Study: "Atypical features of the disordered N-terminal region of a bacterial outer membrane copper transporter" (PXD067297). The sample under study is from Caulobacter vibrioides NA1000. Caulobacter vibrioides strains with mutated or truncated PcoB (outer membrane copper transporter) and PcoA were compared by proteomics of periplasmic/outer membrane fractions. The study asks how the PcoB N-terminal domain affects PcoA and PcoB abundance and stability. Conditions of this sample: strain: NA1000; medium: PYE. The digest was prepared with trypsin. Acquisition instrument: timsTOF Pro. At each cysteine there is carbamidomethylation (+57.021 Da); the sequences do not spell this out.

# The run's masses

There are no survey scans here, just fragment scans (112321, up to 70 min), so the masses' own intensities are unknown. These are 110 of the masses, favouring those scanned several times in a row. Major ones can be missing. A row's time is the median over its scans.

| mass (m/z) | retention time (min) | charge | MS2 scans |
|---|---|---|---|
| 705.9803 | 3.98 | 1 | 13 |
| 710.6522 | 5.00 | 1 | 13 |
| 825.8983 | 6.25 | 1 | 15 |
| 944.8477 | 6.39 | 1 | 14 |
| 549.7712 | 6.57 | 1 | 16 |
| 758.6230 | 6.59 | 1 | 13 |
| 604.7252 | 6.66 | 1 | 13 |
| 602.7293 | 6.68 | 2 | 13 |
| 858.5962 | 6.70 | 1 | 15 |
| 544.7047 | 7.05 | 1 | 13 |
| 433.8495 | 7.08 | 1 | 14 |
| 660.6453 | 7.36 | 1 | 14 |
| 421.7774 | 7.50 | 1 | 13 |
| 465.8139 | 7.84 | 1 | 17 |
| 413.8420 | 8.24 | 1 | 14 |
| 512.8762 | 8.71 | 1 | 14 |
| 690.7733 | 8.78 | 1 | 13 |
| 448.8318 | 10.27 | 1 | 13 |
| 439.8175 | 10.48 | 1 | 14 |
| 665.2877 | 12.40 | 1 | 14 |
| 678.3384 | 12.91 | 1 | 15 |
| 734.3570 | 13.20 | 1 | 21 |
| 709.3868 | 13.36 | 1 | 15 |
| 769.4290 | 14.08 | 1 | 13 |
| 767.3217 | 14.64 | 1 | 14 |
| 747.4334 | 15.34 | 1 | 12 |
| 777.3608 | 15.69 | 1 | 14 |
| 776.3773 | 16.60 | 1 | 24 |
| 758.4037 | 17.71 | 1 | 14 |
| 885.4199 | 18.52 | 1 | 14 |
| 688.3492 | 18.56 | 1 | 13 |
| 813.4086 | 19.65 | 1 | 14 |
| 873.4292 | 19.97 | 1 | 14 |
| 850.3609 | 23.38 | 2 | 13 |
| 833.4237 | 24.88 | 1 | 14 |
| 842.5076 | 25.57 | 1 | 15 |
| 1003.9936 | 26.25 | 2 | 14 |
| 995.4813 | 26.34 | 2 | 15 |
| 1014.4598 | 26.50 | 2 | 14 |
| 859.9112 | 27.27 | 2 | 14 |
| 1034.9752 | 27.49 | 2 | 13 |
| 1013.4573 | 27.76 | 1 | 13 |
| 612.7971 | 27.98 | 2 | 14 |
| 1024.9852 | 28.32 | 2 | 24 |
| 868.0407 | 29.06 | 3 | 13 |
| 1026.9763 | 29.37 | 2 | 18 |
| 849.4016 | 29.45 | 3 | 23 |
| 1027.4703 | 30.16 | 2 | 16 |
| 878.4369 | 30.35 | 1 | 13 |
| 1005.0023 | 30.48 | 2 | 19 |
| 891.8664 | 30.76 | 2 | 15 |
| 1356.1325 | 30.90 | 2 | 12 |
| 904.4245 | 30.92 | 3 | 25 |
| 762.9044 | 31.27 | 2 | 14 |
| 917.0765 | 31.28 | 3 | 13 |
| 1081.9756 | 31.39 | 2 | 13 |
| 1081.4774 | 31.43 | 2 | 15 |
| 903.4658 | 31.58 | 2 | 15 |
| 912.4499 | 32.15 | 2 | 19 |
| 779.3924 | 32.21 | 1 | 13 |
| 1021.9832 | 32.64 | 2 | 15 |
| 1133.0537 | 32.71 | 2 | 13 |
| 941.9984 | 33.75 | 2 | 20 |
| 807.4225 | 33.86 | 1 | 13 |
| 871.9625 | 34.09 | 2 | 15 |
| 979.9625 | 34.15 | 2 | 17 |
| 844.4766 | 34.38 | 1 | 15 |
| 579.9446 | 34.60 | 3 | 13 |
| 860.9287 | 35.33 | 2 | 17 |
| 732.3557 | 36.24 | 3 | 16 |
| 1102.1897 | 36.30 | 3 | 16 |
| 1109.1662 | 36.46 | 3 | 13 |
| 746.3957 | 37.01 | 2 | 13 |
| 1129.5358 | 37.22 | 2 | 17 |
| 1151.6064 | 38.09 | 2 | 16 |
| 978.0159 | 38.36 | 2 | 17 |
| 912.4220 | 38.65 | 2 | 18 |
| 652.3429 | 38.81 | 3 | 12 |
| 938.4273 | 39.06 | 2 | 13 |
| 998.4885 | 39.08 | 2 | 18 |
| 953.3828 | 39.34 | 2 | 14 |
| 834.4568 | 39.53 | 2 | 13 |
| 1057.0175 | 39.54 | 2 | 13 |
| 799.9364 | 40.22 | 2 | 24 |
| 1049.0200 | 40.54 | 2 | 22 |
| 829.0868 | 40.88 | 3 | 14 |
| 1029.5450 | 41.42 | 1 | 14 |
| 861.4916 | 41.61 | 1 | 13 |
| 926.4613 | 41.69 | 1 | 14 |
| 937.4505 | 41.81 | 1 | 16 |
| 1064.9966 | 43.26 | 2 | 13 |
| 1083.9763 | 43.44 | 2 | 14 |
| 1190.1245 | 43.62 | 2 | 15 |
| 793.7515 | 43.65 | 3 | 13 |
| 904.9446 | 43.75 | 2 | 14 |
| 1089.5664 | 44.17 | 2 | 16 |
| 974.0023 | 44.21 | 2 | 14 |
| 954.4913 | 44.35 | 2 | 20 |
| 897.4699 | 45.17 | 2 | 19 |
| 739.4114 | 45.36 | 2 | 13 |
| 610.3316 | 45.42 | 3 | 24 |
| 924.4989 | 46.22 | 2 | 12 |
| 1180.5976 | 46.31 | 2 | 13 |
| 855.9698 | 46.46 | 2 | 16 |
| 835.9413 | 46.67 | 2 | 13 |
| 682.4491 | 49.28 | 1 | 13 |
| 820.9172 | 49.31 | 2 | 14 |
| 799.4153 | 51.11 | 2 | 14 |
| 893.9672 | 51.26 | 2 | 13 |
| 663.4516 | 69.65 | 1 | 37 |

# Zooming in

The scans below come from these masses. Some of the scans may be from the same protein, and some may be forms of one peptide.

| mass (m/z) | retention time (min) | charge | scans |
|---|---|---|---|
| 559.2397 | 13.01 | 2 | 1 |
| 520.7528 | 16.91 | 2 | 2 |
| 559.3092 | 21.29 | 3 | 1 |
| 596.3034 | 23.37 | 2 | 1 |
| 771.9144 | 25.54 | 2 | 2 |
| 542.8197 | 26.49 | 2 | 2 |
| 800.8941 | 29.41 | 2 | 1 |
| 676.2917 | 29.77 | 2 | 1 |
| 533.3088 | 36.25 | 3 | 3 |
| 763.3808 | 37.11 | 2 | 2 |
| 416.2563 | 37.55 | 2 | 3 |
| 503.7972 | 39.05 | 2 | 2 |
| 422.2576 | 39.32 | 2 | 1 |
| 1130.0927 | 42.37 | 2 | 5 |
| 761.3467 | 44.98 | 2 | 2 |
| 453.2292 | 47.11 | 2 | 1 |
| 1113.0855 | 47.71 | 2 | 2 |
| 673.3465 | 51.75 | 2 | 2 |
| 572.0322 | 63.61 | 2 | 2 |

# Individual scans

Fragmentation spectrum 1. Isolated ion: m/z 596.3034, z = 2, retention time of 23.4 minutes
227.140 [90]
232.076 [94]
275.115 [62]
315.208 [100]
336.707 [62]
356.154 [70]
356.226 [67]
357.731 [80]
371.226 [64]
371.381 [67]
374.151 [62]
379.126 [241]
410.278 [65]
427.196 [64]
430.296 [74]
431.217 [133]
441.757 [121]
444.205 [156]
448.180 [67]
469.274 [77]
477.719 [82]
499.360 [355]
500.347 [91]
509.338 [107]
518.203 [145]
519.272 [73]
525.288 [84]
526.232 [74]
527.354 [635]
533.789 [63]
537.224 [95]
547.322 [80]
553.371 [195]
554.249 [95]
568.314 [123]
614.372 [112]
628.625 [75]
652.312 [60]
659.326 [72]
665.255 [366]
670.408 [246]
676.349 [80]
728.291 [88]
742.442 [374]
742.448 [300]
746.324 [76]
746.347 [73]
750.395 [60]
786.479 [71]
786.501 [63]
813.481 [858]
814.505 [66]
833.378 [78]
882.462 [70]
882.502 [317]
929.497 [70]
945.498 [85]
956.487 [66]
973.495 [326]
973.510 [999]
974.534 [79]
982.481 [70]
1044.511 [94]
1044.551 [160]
Interpretation: KVSLVSGAACAE
Reliability: very strong
Other contenders: nothing close
Source protein: D-alanine--D-alanine ligase (ddl, Q9A5A9)
Ions assigned:
ion	m/z
int. AC	232.076
int. AACA	374.151
y3	379.126
b4-H2O	410.278
a5	499.360
b5-H2O	509.338
b5	527.354
y7	665.255
b8	742.448
b9	813.481
b10-NH3	956.487
b10	973.510
b11	1044.551

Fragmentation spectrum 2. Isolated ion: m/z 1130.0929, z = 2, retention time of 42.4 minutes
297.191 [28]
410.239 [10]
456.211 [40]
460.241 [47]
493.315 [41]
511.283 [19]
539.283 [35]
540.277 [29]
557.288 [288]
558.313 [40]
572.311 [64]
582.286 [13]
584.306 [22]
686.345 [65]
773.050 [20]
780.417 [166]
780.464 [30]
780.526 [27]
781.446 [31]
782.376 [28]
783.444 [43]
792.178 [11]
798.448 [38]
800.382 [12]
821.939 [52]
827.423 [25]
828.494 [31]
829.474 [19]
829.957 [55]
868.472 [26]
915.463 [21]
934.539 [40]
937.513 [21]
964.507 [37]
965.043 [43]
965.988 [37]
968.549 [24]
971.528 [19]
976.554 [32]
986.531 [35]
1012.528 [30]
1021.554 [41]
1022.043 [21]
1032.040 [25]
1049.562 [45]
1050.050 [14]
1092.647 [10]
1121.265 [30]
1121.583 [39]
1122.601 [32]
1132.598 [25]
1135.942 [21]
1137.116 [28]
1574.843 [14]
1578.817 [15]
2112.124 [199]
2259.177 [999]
Interpretation: TDAPAKPVPPCVILNEPQLAE
Reliability: very strong
Other contenders: nothing close
Source protein: LasT-family rRNA methylase (CCNA_02605, A0A0H3CB27)
Ions assigned:
ion	m/z
int. PAK	297.191
int. PQLA	410.239
b5	456.211
y4	460.241
int. PAKPV	493.315
y5-H2O	539.283
y5-NH3	540.277
y5	557.288
b6	584.306
y6	686.345
b8	780.417
y7-H2O	782.376
y7	800.382
b18^2	964.507
y18^2	986.531
b19-NH3^2	1012.528
y19^2	1022.043
p-NH3^2	1121.583
y14	1578.817
b20	2112.124
p	2259.177

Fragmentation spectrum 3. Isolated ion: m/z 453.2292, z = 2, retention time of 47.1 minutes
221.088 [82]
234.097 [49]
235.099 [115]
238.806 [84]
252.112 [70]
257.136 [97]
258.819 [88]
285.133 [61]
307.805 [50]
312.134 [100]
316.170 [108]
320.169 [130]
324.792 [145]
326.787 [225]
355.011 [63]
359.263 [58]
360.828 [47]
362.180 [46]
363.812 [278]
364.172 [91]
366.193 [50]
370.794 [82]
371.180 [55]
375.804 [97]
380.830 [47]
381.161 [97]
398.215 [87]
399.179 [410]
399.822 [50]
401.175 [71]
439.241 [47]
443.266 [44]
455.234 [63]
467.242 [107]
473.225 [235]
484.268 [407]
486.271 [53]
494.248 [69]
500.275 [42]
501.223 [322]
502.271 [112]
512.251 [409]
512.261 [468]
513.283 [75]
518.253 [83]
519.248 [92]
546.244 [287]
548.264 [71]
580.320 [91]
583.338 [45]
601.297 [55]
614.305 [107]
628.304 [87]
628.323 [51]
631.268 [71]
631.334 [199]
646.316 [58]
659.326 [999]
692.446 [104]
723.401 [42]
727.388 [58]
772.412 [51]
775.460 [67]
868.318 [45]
Interpretation: GGHFLFLD
Reliability: strong
Other contenders: nothing close
Source protein: Glycosyltransferase hfsG (hfsG, A0A0H3C998)
Ions assigned:
ion	m/z
b3-H2O	234.097
b3	252.112
a4	371.180
b4-H2O	381.161
b4	399.179
a5	484.268
b5-H2O	494.248
b5	512.261
a6	631.334
b6	659.326
b7	772.412

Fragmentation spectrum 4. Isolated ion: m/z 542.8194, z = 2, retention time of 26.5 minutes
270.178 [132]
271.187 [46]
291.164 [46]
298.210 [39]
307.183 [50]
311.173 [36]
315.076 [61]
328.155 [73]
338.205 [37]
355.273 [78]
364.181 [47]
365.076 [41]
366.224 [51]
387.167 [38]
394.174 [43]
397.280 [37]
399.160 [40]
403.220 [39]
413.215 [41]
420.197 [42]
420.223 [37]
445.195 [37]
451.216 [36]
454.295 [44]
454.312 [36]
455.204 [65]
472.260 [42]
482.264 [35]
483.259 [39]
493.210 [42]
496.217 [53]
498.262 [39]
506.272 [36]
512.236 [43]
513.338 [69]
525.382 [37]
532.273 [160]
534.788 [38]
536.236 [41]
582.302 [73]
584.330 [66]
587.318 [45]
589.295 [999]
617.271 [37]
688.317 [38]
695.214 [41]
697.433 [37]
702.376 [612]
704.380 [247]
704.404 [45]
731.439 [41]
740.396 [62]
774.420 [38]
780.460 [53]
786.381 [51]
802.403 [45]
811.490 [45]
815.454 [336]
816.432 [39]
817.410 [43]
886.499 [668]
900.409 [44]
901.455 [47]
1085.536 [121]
Interpretation: VVAIIGPSGSGK
Reliability: very strong
Other contenders: nothing close
Source protein: Cystine transport ATP-binding protein (CCNA_01506, A0A0H3C7I6)
Ions assigned:
ion	m/z
b3	270.178
y3	291.164
int. AII	298.210
int. VAII	397.280
y6	532.273
y7	589.295
y8	702.376
y9	815.454
y10	886.499

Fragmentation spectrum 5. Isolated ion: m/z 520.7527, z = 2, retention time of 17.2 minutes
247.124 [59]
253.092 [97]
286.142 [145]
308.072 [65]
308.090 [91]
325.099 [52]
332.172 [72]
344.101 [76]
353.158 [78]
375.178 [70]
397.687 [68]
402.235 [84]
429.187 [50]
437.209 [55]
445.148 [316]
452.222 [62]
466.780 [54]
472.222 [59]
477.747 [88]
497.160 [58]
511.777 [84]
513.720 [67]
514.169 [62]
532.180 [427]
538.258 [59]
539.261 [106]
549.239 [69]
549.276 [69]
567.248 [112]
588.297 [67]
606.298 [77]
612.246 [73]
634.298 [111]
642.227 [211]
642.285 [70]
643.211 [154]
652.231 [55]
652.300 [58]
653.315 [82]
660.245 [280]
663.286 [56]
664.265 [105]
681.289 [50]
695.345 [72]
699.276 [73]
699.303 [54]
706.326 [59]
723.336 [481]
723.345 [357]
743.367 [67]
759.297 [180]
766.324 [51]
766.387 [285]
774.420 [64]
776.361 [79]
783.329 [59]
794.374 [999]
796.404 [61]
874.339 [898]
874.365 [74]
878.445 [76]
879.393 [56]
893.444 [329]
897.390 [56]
Interpretation: ALDHTNAAVE
Reliability: very strong
Other contenders: nothing close
Source protein: Glycosyltransferase hfsG (hfsG, A0A0H3C998)
Ions assigned:
ion	m/z
y2	247.124
b8^2	397.687
b4	437.209
b5	538.258
b6-H2O	634.298
b6	652.300
a7	695.345
b7-NH3	706.326
b7	723.345
b8-H2O	776.361
b8	794.374
b9	893.444

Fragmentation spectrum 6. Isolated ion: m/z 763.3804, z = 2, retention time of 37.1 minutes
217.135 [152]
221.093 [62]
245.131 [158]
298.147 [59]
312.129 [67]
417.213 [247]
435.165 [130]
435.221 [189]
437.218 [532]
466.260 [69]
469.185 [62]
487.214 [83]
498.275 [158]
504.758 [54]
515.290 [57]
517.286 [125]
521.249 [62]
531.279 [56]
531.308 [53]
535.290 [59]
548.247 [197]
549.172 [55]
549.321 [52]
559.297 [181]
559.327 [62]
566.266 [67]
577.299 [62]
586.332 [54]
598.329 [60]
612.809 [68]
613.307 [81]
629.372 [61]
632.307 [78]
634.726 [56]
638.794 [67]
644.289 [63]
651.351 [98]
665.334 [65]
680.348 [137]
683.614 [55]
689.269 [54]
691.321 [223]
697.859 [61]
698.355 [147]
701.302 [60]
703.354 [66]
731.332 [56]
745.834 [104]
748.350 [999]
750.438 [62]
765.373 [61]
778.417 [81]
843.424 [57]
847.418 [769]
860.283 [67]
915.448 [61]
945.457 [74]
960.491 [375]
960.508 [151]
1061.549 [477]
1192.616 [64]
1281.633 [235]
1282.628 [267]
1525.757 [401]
Interpretation: MIGYTLVGSNDLDK
Reliability: very strong
Other contenders: nothing close
Source protein: Glyoxalase family protein (CCNA_01038, A0A0H3C765)
Ions assigned:
ion	m/z
a2	217.135
int. GY	221.093
b2	245.131
int. IGYT	435.221
y10^2	531.279
b5-H2O	548.247
b5	566.266
y11^2	612.809
y11^2 iso1	613.307
y6	691.321
y13^2	697.859
y7	748.350
b7	778.417
y8	847.418
y9	960.508
y10	1061.549
y12	1281.633
y12 iso1	1282.628
p	1525.757

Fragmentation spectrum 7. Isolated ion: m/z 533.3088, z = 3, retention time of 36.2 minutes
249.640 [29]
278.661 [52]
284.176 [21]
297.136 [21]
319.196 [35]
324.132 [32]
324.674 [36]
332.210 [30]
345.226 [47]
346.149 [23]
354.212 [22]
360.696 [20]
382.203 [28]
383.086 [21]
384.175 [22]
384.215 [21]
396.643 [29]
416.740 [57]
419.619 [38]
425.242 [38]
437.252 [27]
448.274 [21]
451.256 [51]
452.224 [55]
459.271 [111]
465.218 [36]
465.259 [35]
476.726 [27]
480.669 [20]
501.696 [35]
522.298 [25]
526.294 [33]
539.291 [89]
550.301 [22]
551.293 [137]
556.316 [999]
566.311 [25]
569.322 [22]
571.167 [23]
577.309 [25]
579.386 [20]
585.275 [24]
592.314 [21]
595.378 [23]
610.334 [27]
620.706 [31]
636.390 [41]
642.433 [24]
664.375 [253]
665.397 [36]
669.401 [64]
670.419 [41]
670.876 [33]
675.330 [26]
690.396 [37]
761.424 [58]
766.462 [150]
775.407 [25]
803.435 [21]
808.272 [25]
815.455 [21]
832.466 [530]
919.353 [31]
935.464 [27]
Interpretation: GGSIHVLPAPIPNAVR
Reliability: very strong
Other contenders: nothing close
Source protein: D-alanine--D-alanine ligase (ddl, Q9A5A9)
Ions assigned:
ion	m/z
y5^2	278.661
y3	345.226
b9^2	416.740
int. SIHV	437.252
b5	452.224
y4	459.271
b10^2	465.259
y5-NH3	539.291
b6	551.293
y5	556.316
b7	664.375
y6	669.401
b8	761.424
y7	766.462
b9	832.466

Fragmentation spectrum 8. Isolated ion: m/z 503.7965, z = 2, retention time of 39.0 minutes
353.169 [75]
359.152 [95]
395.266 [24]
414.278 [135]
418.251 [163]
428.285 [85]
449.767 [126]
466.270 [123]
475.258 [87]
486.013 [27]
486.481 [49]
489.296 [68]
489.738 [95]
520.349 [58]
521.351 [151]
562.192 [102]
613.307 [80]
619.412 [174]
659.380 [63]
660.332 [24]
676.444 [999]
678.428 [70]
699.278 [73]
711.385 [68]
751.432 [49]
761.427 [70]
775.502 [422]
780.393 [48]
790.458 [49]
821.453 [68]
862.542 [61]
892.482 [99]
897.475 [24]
Interpretation: GSSVGVFIIK
Reliability: very strong
Other contenders: nothing close
Source protein: D-alanine--D-alanine ligase (ddl, Q9A5A9)
Ions assigned:
ion	m/z
y4	520.349
y5	619.412
y6	676.444
y7	775.502
y8	862.542

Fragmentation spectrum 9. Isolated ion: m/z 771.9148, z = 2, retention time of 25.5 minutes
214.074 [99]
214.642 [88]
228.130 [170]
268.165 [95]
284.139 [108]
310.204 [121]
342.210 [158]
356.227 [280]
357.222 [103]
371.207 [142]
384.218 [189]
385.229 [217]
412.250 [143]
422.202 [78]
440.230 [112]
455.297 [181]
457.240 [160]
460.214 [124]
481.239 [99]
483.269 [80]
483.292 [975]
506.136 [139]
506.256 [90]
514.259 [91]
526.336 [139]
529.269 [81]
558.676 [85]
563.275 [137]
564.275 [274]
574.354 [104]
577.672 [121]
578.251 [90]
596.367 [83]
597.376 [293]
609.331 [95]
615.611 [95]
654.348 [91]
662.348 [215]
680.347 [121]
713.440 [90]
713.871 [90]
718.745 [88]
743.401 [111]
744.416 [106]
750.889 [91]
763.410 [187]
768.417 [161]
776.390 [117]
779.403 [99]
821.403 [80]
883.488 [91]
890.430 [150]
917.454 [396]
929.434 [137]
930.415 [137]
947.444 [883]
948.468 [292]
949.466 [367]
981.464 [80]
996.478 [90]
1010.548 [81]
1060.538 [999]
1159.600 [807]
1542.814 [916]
Interpretation: AIAGAVIGNNVGSGSAGK
Reliability: strong
Other contenders: nothing close
Source protein: Outer membrane protein (CCNA_03669, A0A0H3CC64)
Ions assigned:
ion	m/z
a5	356.227
b5	384.218
a6	455.297
b6	483.292
y6	506.256
y7	563.275
b7	596.367
y8	662.348
p-NH3^2	763.410
y9	776.390
y10	890.430
y11-H2O	929.434
y11-NH3	930.415
y11	947.444
y12	1060.538
y13	1159.600
p	1542.814

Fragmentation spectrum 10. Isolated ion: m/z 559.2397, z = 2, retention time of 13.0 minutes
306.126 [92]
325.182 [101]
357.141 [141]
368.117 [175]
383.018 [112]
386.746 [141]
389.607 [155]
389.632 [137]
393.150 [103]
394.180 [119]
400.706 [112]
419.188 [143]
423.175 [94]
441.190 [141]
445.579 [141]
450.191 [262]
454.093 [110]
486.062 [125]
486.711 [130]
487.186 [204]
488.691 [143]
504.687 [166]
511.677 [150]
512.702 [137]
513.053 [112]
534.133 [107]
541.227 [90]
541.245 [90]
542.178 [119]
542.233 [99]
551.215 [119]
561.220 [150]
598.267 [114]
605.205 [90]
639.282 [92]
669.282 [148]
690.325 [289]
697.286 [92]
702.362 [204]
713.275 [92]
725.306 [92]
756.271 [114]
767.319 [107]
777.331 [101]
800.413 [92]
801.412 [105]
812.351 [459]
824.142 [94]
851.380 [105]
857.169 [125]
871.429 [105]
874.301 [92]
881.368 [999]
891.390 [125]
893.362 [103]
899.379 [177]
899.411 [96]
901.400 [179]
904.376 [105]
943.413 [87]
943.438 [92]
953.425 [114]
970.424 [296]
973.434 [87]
Interpretation: SSGAHTGDVSAE
Reliability: very strong
Other contenders: nothing close
Source protein: Triosephosphate isomerase (tpiA, Q9A733)
Ions assigned:
ion	m/z
y3	306.126
b8^2	357.141
b10-H2O^2	441.190
b10^2	450.191
b6	541.245
b7	598.267
b8	713.275
b9	812.351
b10-H2O	881.368
b10	899.379
y10	943.413
b11	970.424

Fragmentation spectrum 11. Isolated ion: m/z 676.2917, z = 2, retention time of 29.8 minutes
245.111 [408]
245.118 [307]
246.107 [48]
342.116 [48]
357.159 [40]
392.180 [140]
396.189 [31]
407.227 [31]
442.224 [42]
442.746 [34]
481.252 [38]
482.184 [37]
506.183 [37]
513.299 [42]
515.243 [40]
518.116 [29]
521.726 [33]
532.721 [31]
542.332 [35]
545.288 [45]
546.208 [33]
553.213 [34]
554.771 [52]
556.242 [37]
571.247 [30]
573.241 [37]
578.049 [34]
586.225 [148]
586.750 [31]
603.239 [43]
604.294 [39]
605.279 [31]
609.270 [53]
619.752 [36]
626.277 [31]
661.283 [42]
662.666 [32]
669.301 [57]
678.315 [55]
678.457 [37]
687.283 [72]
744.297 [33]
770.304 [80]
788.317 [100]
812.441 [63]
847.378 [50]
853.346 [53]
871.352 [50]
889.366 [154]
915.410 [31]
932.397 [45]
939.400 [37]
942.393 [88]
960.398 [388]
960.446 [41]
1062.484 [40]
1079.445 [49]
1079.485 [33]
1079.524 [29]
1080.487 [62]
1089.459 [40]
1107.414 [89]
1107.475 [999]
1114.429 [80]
Interpretation: DFADHTTTAFPE
Reliability: very strong
Other contenders: nothing close
Source protein: Glutamate--cysteine ligase (CCNA_03527, A0A0H3CDJ0)
Ions assigned:
ion	m/z
y2	245.111
y3	392.180
b5	586.225
b6	687.283
b7-H2O	770.304
b7	788.317
b8-H2O	871.352
b8	889.366
b9-H2O	942.393
b9	960.398
b10-H2O	1089.459
b10	1107.475

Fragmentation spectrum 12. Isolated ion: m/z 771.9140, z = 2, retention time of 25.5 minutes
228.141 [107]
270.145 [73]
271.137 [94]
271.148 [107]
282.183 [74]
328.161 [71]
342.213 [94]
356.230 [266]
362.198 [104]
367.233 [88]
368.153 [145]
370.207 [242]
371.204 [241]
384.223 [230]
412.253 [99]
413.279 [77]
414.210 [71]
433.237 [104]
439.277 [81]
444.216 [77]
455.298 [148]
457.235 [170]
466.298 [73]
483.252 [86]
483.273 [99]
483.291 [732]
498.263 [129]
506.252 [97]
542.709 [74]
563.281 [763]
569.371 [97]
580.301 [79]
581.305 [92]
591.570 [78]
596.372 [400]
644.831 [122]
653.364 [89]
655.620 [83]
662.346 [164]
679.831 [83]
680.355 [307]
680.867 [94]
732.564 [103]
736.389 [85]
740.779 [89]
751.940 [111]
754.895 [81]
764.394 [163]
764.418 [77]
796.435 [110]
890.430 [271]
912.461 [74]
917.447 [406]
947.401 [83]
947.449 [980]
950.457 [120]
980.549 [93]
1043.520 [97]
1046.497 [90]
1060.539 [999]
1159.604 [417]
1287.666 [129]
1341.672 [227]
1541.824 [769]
The same precursor as scan 9 and at about the same time. The peaks in common include scan 9's b7, y6, y7, y8, y10, y11, y12 and y13.
Interpretation: AIAGAVIGNNVGSGSAGK
Reliability: very strong
Other contenders: nothing close
Source protein: Outer membrane protein (CCNA_03669, A0A0H3CC64)
Ions assigned:
ion	m/z
int. NVG	271.137
int. NNV	328.161
a5	356.230
y4	362.198
b5	384.223
a6	455.298
b6	483.291
y6	506.252
y7	563.281
y13^2	580.301
b7	596.372
y8	662.346
y17^2	736.389
y10	890.430
y11	947.449
b11	980.549
y12-NH3	1043.520
y12	1060.539
y13	1159.604
y15	1287.666
y16-NH3	1341.672

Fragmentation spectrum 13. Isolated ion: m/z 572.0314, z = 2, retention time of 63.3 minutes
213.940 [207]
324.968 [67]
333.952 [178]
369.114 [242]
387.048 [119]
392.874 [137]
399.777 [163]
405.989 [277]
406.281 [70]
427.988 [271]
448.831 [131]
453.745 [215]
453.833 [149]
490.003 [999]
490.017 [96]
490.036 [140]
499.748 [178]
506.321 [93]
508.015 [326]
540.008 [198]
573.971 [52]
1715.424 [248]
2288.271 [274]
Interpretation: unknown

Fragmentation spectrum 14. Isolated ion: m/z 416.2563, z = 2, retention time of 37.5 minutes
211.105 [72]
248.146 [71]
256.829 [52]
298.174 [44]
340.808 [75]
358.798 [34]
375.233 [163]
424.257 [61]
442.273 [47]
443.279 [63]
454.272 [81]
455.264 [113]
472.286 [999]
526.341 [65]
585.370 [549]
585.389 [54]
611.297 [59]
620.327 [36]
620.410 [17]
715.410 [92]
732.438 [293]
Interpretation: VFLPSLR
Reliability: very strong
Other contenders: nothing close
Source protein: Transglutaminase-like enzyme (CCNA_01672, A0A0H3C8M8)
Ions assigned:
ion	m/z
int. LPS	298.174
y3	375.233
y4-H2O	454.272
y4-NH3	455.264
y4	472.286
y5	585.370
y6-NH3	715.410
y6	732.438

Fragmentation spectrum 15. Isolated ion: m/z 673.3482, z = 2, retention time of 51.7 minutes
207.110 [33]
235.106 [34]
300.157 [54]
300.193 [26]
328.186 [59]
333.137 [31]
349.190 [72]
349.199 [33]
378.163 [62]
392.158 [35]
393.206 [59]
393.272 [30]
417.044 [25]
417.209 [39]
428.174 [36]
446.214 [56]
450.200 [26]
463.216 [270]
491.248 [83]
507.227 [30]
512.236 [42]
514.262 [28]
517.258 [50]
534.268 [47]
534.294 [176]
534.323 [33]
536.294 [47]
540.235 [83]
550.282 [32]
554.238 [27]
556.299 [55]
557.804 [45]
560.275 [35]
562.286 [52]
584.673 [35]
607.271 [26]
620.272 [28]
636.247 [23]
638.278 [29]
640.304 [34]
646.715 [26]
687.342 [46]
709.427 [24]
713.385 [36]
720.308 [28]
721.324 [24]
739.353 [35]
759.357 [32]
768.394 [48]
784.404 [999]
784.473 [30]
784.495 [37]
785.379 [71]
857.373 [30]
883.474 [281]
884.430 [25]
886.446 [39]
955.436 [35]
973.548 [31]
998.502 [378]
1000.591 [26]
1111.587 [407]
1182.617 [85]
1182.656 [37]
Interpretation: YALDVPMYFVK
Reliability: very strong
Other contenders: nothing close
Source protein: Glutamate--cysteine ligase (CCNA_03527, A0A0H3CDJ0)
Ions assigned:
ion	m/z
a2	207.110
b2	235.106
int. ALD	300.157
int. LDV	328.186
b4	463.216
y8-NH3^2	491.248
a5	534.294
y9^2	556.299
b5	562.286
y5	687.342
y6	784.404
y7	883.474
y8	998.502
y9	1111.587
y10	1182.617

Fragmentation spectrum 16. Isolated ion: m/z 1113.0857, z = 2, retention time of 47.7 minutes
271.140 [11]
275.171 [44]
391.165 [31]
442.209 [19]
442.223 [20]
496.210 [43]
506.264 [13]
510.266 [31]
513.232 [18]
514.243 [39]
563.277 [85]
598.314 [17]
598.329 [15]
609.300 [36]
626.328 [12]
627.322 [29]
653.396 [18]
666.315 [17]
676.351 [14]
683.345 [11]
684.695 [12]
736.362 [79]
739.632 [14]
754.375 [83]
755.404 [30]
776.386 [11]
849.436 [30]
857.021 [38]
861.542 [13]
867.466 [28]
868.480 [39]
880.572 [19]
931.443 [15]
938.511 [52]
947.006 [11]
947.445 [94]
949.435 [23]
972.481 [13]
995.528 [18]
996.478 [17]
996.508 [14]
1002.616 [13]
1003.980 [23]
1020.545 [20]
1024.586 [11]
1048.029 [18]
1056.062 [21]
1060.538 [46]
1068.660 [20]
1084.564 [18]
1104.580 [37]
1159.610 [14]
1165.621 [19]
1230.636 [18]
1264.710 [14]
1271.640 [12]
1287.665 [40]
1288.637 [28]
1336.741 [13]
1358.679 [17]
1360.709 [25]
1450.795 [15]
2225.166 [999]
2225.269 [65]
Against scan 9, the neutral mass is about 682.34 Da heavier. Shared peaks include that scan's y6, y7, y9, y11, y12 and y13. Shifted by that mass: scan 9's b6 to 1165.621 (b15 here).
Interpretation: NAAGGAALGAIAGAVIGNNVGSGSAGK
Reliability: very strong
Other contenders: nothing close
Source protein: Outer membrane protein (CCNA_03669, A0A0H3CC64)
Ions assigned:
ion	m/z
int. NVG	271.140
y3	275.171
b6	442.209
b7-NH3	496.210
y6	506.264
b7	513.232
y7	563.277
a8	598.329
b8-NH3	609.300
b8	626.328
b9-NH3	666.315
b9	683.345
b10-H2O	736.362
b10	754.375
y9	776.386
b11	867.466
b12	938.511
y11	947.445
b13	995.528
y25^2	1020.545
y26^2	1056.062
y12	1060.538
p-NH3^2	1104.580
y13	1159.610
b15	1165.621
y14	1230.636
y15	1287.665
y16	1358.679
p	2225.166

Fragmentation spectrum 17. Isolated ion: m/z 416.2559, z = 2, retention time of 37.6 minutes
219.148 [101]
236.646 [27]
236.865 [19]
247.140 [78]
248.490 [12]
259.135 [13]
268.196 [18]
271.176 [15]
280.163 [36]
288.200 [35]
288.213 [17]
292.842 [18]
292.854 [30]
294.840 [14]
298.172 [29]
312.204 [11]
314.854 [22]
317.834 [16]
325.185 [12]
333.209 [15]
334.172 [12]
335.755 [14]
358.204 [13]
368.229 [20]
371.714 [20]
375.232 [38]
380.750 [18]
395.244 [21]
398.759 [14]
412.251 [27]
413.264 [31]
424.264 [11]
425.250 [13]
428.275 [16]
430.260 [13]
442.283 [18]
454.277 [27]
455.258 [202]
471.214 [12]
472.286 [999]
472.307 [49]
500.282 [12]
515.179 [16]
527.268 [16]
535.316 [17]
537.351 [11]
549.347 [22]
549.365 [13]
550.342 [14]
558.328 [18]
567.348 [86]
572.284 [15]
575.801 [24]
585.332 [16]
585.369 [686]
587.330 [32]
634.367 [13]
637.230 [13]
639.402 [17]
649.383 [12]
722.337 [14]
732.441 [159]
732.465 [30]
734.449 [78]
The same precursor as scan 14 and at about the same time. The peaks in common include scan 14's y3, y4, y5 and y6.
Interpretation: VFLPSLR
Reliability: very strong
Other contenders: nothing close
Source protein: Transglutaminase-like enzyme (CCNA_01672, A0A0H3C8M8)
Ions assigned:
ion	m/z
a2	219.148
y4^2	236.646
b2	247.140
y2-NH3	271.176
int. LPS-H2O	280.163
y2	288.200
int. LPS	298.172
y3-NH3	358.204
y3	375.232
y4-H2O	454.277
y4-NH3	455.258
y4	472.286
y5-H2O	567.348
y5	585.369
y6	732.441

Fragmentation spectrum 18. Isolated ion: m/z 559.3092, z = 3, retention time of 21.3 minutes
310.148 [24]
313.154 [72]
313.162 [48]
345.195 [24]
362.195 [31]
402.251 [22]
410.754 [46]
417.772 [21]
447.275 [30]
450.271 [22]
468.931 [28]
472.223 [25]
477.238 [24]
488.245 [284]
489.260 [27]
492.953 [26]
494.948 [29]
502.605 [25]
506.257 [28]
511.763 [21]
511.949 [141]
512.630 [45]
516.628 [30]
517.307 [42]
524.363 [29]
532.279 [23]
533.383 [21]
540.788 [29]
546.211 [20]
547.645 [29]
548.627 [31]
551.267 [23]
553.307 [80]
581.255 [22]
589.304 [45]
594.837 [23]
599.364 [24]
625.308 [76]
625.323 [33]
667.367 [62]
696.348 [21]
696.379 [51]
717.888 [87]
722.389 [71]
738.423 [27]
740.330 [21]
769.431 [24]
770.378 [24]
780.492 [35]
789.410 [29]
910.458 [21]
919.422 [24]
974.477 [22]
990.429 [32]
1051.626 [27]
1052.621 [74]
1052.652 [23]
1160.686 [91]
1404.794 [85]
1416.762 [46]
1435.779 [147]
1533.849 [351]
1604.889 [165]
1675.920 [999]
Interpretation: AAVTVRPLATAHPSRE
Reliability: moderate
Other contenders: nothing close
Source protein: LysR-family transcriptional regulator (CCNA_03811, A0A0H3CCL0), if the peptide is right
Ions assigned:
ion	m/z
int. TAH	310.148
y5^2	313.154
y4	488.245
b11-H2O^2	517.307
p-H2O^3	553.307
b12^2	594.837
y5	625.308
y12^2	667.367
y6	696.348
y13^2	717.888
b11	1051.626
y13-H2O	1416.762
y14	1533.849
y15	1604.889
p	1675.920

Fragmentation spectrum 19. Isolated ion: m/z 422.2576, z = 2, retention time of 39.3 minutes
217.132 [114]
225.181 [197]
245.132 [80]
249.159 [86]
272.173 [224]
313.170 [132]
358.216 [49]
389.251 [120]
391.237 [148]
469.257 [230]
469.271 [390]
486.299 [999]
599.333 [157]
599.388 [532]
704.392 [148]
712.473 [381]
Interpretation: MLLPTLR
Reliability: very strong
Other contenders: nothing close
Source protein: LysR-family transcriptional regulator (CCNA_03811, A0A0H3CCL0)
Ions assigned:
ion	m/z
b2	245.132
b3	358.216
y3	389.251
y4	486.299
y5	599.388
y6	712.473

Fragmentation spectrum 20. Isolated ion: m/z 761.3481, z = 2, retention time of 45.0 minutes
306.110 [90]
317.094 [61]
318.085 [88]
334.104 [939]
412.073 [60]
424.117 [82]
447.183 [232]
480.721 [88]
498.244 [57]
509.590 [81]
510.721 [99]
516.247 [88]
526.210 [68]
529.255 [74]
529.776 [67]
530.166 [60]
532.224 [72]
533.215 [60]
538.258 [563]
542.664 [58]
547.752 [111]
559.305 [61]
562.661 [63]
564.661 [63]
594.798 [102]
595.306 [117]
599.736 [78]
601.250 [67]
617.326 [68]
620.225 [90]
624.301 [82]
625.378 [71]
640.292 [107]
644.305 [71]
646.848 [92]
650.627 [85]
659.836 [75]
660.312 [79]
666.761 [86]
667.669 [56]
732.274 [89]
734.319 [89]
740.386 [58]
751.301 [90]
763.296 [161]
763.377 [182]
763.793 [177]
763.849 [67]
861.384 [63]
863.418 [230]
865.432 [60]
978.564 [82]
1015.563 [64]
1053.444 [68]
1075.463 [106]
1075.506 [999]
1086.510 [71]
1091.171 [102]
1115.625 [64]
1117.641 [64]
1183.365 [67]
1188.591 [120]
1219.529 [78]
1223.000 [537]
Interpretation: SDMLPDTPDFLDR
Reliability: weak
Other contenders: nothing close
Source protein: Glycosyltransferase hfsG (hfsG, A0A0H3C998), if the peptide is right
Ions assigned:
ion	m/z
a3	306.110
b3	334.104
b4	447.183
y8-H2O^2	480.721
int. PDTPD	526.210
y9-H2O^2	529.255
y9^2	538.258
y10^2	594.798
y11^2	660.312
y7	863.418
y9	1075.506
y10	1188.591

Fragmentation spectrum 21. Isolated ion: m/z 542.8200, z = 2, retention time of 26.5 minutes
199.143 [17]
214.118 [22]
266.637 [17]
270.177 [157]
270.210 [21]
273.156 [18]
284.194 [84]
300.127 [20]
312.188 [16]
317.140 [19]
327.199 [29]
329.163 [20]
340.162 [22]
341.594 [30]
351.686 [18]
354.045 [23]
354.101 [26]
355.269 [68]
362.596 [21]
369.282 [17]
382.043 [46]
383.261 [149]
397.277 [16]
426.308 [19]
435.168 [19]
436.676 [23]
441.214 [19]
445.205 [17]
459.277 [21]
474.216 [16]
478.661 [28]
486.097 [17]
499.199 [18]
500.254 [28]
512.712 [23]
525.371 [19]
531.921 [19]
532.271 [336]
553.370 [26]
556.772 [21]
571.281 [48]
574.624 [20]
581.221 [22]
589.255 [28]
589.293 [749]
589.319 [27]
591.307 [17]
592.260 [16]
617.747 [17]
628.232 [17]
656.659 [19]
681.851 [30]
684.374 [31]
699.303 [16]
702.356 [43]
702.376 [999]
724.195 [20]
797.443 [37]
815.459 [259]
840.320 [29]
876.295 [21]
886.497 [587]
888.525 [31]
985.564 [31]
The same precursor as scan 4 and at about the same time. The peaks in common include that scan's b3, y6, y7, y8, y9 and y10.
Interpretation: VVAIIGPSGSGK
Reliability: very strong
Other contenders: nothing close
Source protein: Cystine transport ATP-binding protein (CCNA_01506, A0A0H3C7I6)
Ions assigned:
ion	m/z
b2	199.143
y6^2	266.637
b3	270.177
y3-H2O	273.156
int. VAI	284.194
a4	355.269
b4	383.261
int. VAII	397.277
a6	525.371
y6	532.271
b6	553.370
y7-H2O	571.281
y7	589.293
y8	702.376
y9-H2O	797.443
y9	815.459
y10	886.497
y11	985.564

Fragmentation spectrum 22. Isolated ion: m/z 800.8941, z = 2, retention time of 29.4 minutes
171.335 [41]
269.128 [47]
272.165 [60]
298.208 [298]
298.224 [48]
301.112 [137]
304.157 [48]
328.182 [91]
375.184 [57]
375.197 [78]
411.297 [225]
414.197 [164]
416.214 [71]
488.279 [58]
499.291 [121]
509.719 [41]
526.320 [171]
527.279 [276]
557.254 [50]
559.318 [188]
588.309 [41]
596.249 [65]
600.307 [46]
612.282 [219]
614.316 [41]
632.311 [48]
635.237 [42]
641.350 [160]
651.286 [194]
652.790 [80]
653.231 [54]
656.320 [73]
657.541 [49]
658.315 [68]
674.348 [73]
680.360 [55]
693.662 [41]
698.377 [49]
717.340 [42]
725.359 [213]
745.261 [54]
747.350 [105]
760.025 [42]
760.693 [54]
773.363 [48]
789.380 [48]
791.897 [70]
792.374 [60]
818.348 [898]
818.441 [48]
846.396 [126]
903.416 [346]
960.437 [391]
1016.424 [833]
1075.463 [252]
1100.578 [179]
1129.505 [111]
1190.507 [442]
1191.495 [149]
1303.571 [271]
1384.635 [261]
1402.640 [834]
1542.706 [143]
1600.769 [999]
Interpretation: VVVLDDGGGDDALAER
Reliability: very strong
Other contenders: nothing close
Source protein: Glycosyltransferase hfsG (hfsG, A0A0H3C998)
Ions assigned:
ion	m/z
b3	298.208
y2	304.157
y3	375.197
b4	411.297
y4	488.279
b5	526.320
y5	559.318
b6	641.350
y6	674.348
b7-H2O	680.360
b7	698.377
y7	789.380
p-H2O^2	791.897
p-NH3^2	792.374
y8	846.396
y9	903.416
y10	960.437
y11	1075.463
y12	1190.507
y13	1303.571
y14-H2O	1384.635
y14	1402.640
p	1600.769

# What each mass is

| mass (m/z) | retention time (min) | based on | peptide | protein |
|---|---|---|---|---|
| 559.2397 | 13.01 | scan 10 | SSGAHTGDVSAE | tpiA |
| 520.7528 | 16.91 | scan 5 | ALDHTNAAVE | hfsG |
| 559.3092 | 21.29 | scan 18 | AAVTVRPLATAHPSRE (uncertain) | LysR-family transcriptional regulator (A0A0H3CCL0), if the peptide is right |
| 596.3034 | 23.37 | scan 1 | KVSLVSGAACAE | ddl |
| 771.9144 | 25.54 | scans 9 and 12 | AIAGAVIGNNVGSGSAGK | Outer membrane protein (A0A0H3CC64) |
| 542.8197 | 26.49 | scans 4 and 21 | VVAIIGPSGSGK | Cystine transport ATP-binding protein (A0A0H3C7I6) |
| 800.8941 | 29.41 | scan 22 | VVVLDDGGGDDALAER | hfsG |
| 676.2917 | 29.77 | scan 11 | DFADHTTTAFPE | Glutamate--cysteine ligase (A0A0H3CDJ0) |
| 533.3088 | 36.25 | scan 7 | GGSIHVLPAPIPNAVR | ddl |
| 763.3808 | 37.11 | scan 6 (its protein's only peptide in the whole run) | MIGYTLVGSNDLDK | Glyoxalase family protein (A0A0H3C765) (rests on one peptide) |
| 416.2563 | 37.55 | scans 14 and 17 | VFLPSLR | Transglutaminase-like enzyme (A0A0H3C8M8) |
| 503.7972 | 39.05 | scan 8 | GSSVGVFIIK | ddl |
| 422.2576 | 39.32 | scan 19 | MLLPTLR | LysR-family transcriptional regulator (A0A0H3CCL0) |
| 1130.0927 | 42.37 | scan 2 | TDAPAKPVPPCVILNEPQLAE | LasT-family rRNA methylase (A0A0H3CB27) |
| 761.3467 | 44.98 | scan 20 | SDMLPDTPDFLDR (only a guess) | hfsG, if the peptide is right |
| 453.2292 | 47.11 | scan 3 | GGHFLFLD | hfsG |
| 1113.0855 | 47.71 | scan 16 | NAAGGAALGAIAGAVIGNNVGSGSAGK | Outer membrane protein (A0A0H3CC64) |
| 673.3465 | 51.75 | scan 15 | YALDVPMYFVK | Glutamate--cysteine ligase (A0A0H3CDJ0) |
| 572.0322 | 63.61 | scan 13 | unassigned | - |

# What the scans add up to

- Scans 1, 7 and 8: 3 peptides of D-alanine--D-alanine ligase (ddl, Q9A5A9). These scans cover residues 28-39, 151-160 and 227-242 of its 324 residues.
- Scans 3, 5 and 22: 3 peptides of Glycosyltransferase hfsG (hfsG, A0A0H3C998). These scans cover residues 39-64 and 100-107 of its 309 residues. Scan 20 may belong here too.
- Scans 9, 12 and 16: 2 peptides of Outer membrane protein (CCNA_03669, A0A0H3CC64). These scans cover residues 27-53 of its 114 residues.
- Scans 11 and 15: 2 peptides of Glutamate--cysteine ligase (CCNA_03527, A0A0H3CDJ0). These scans cover residues 256-266 and 299-310 of its 453 residues.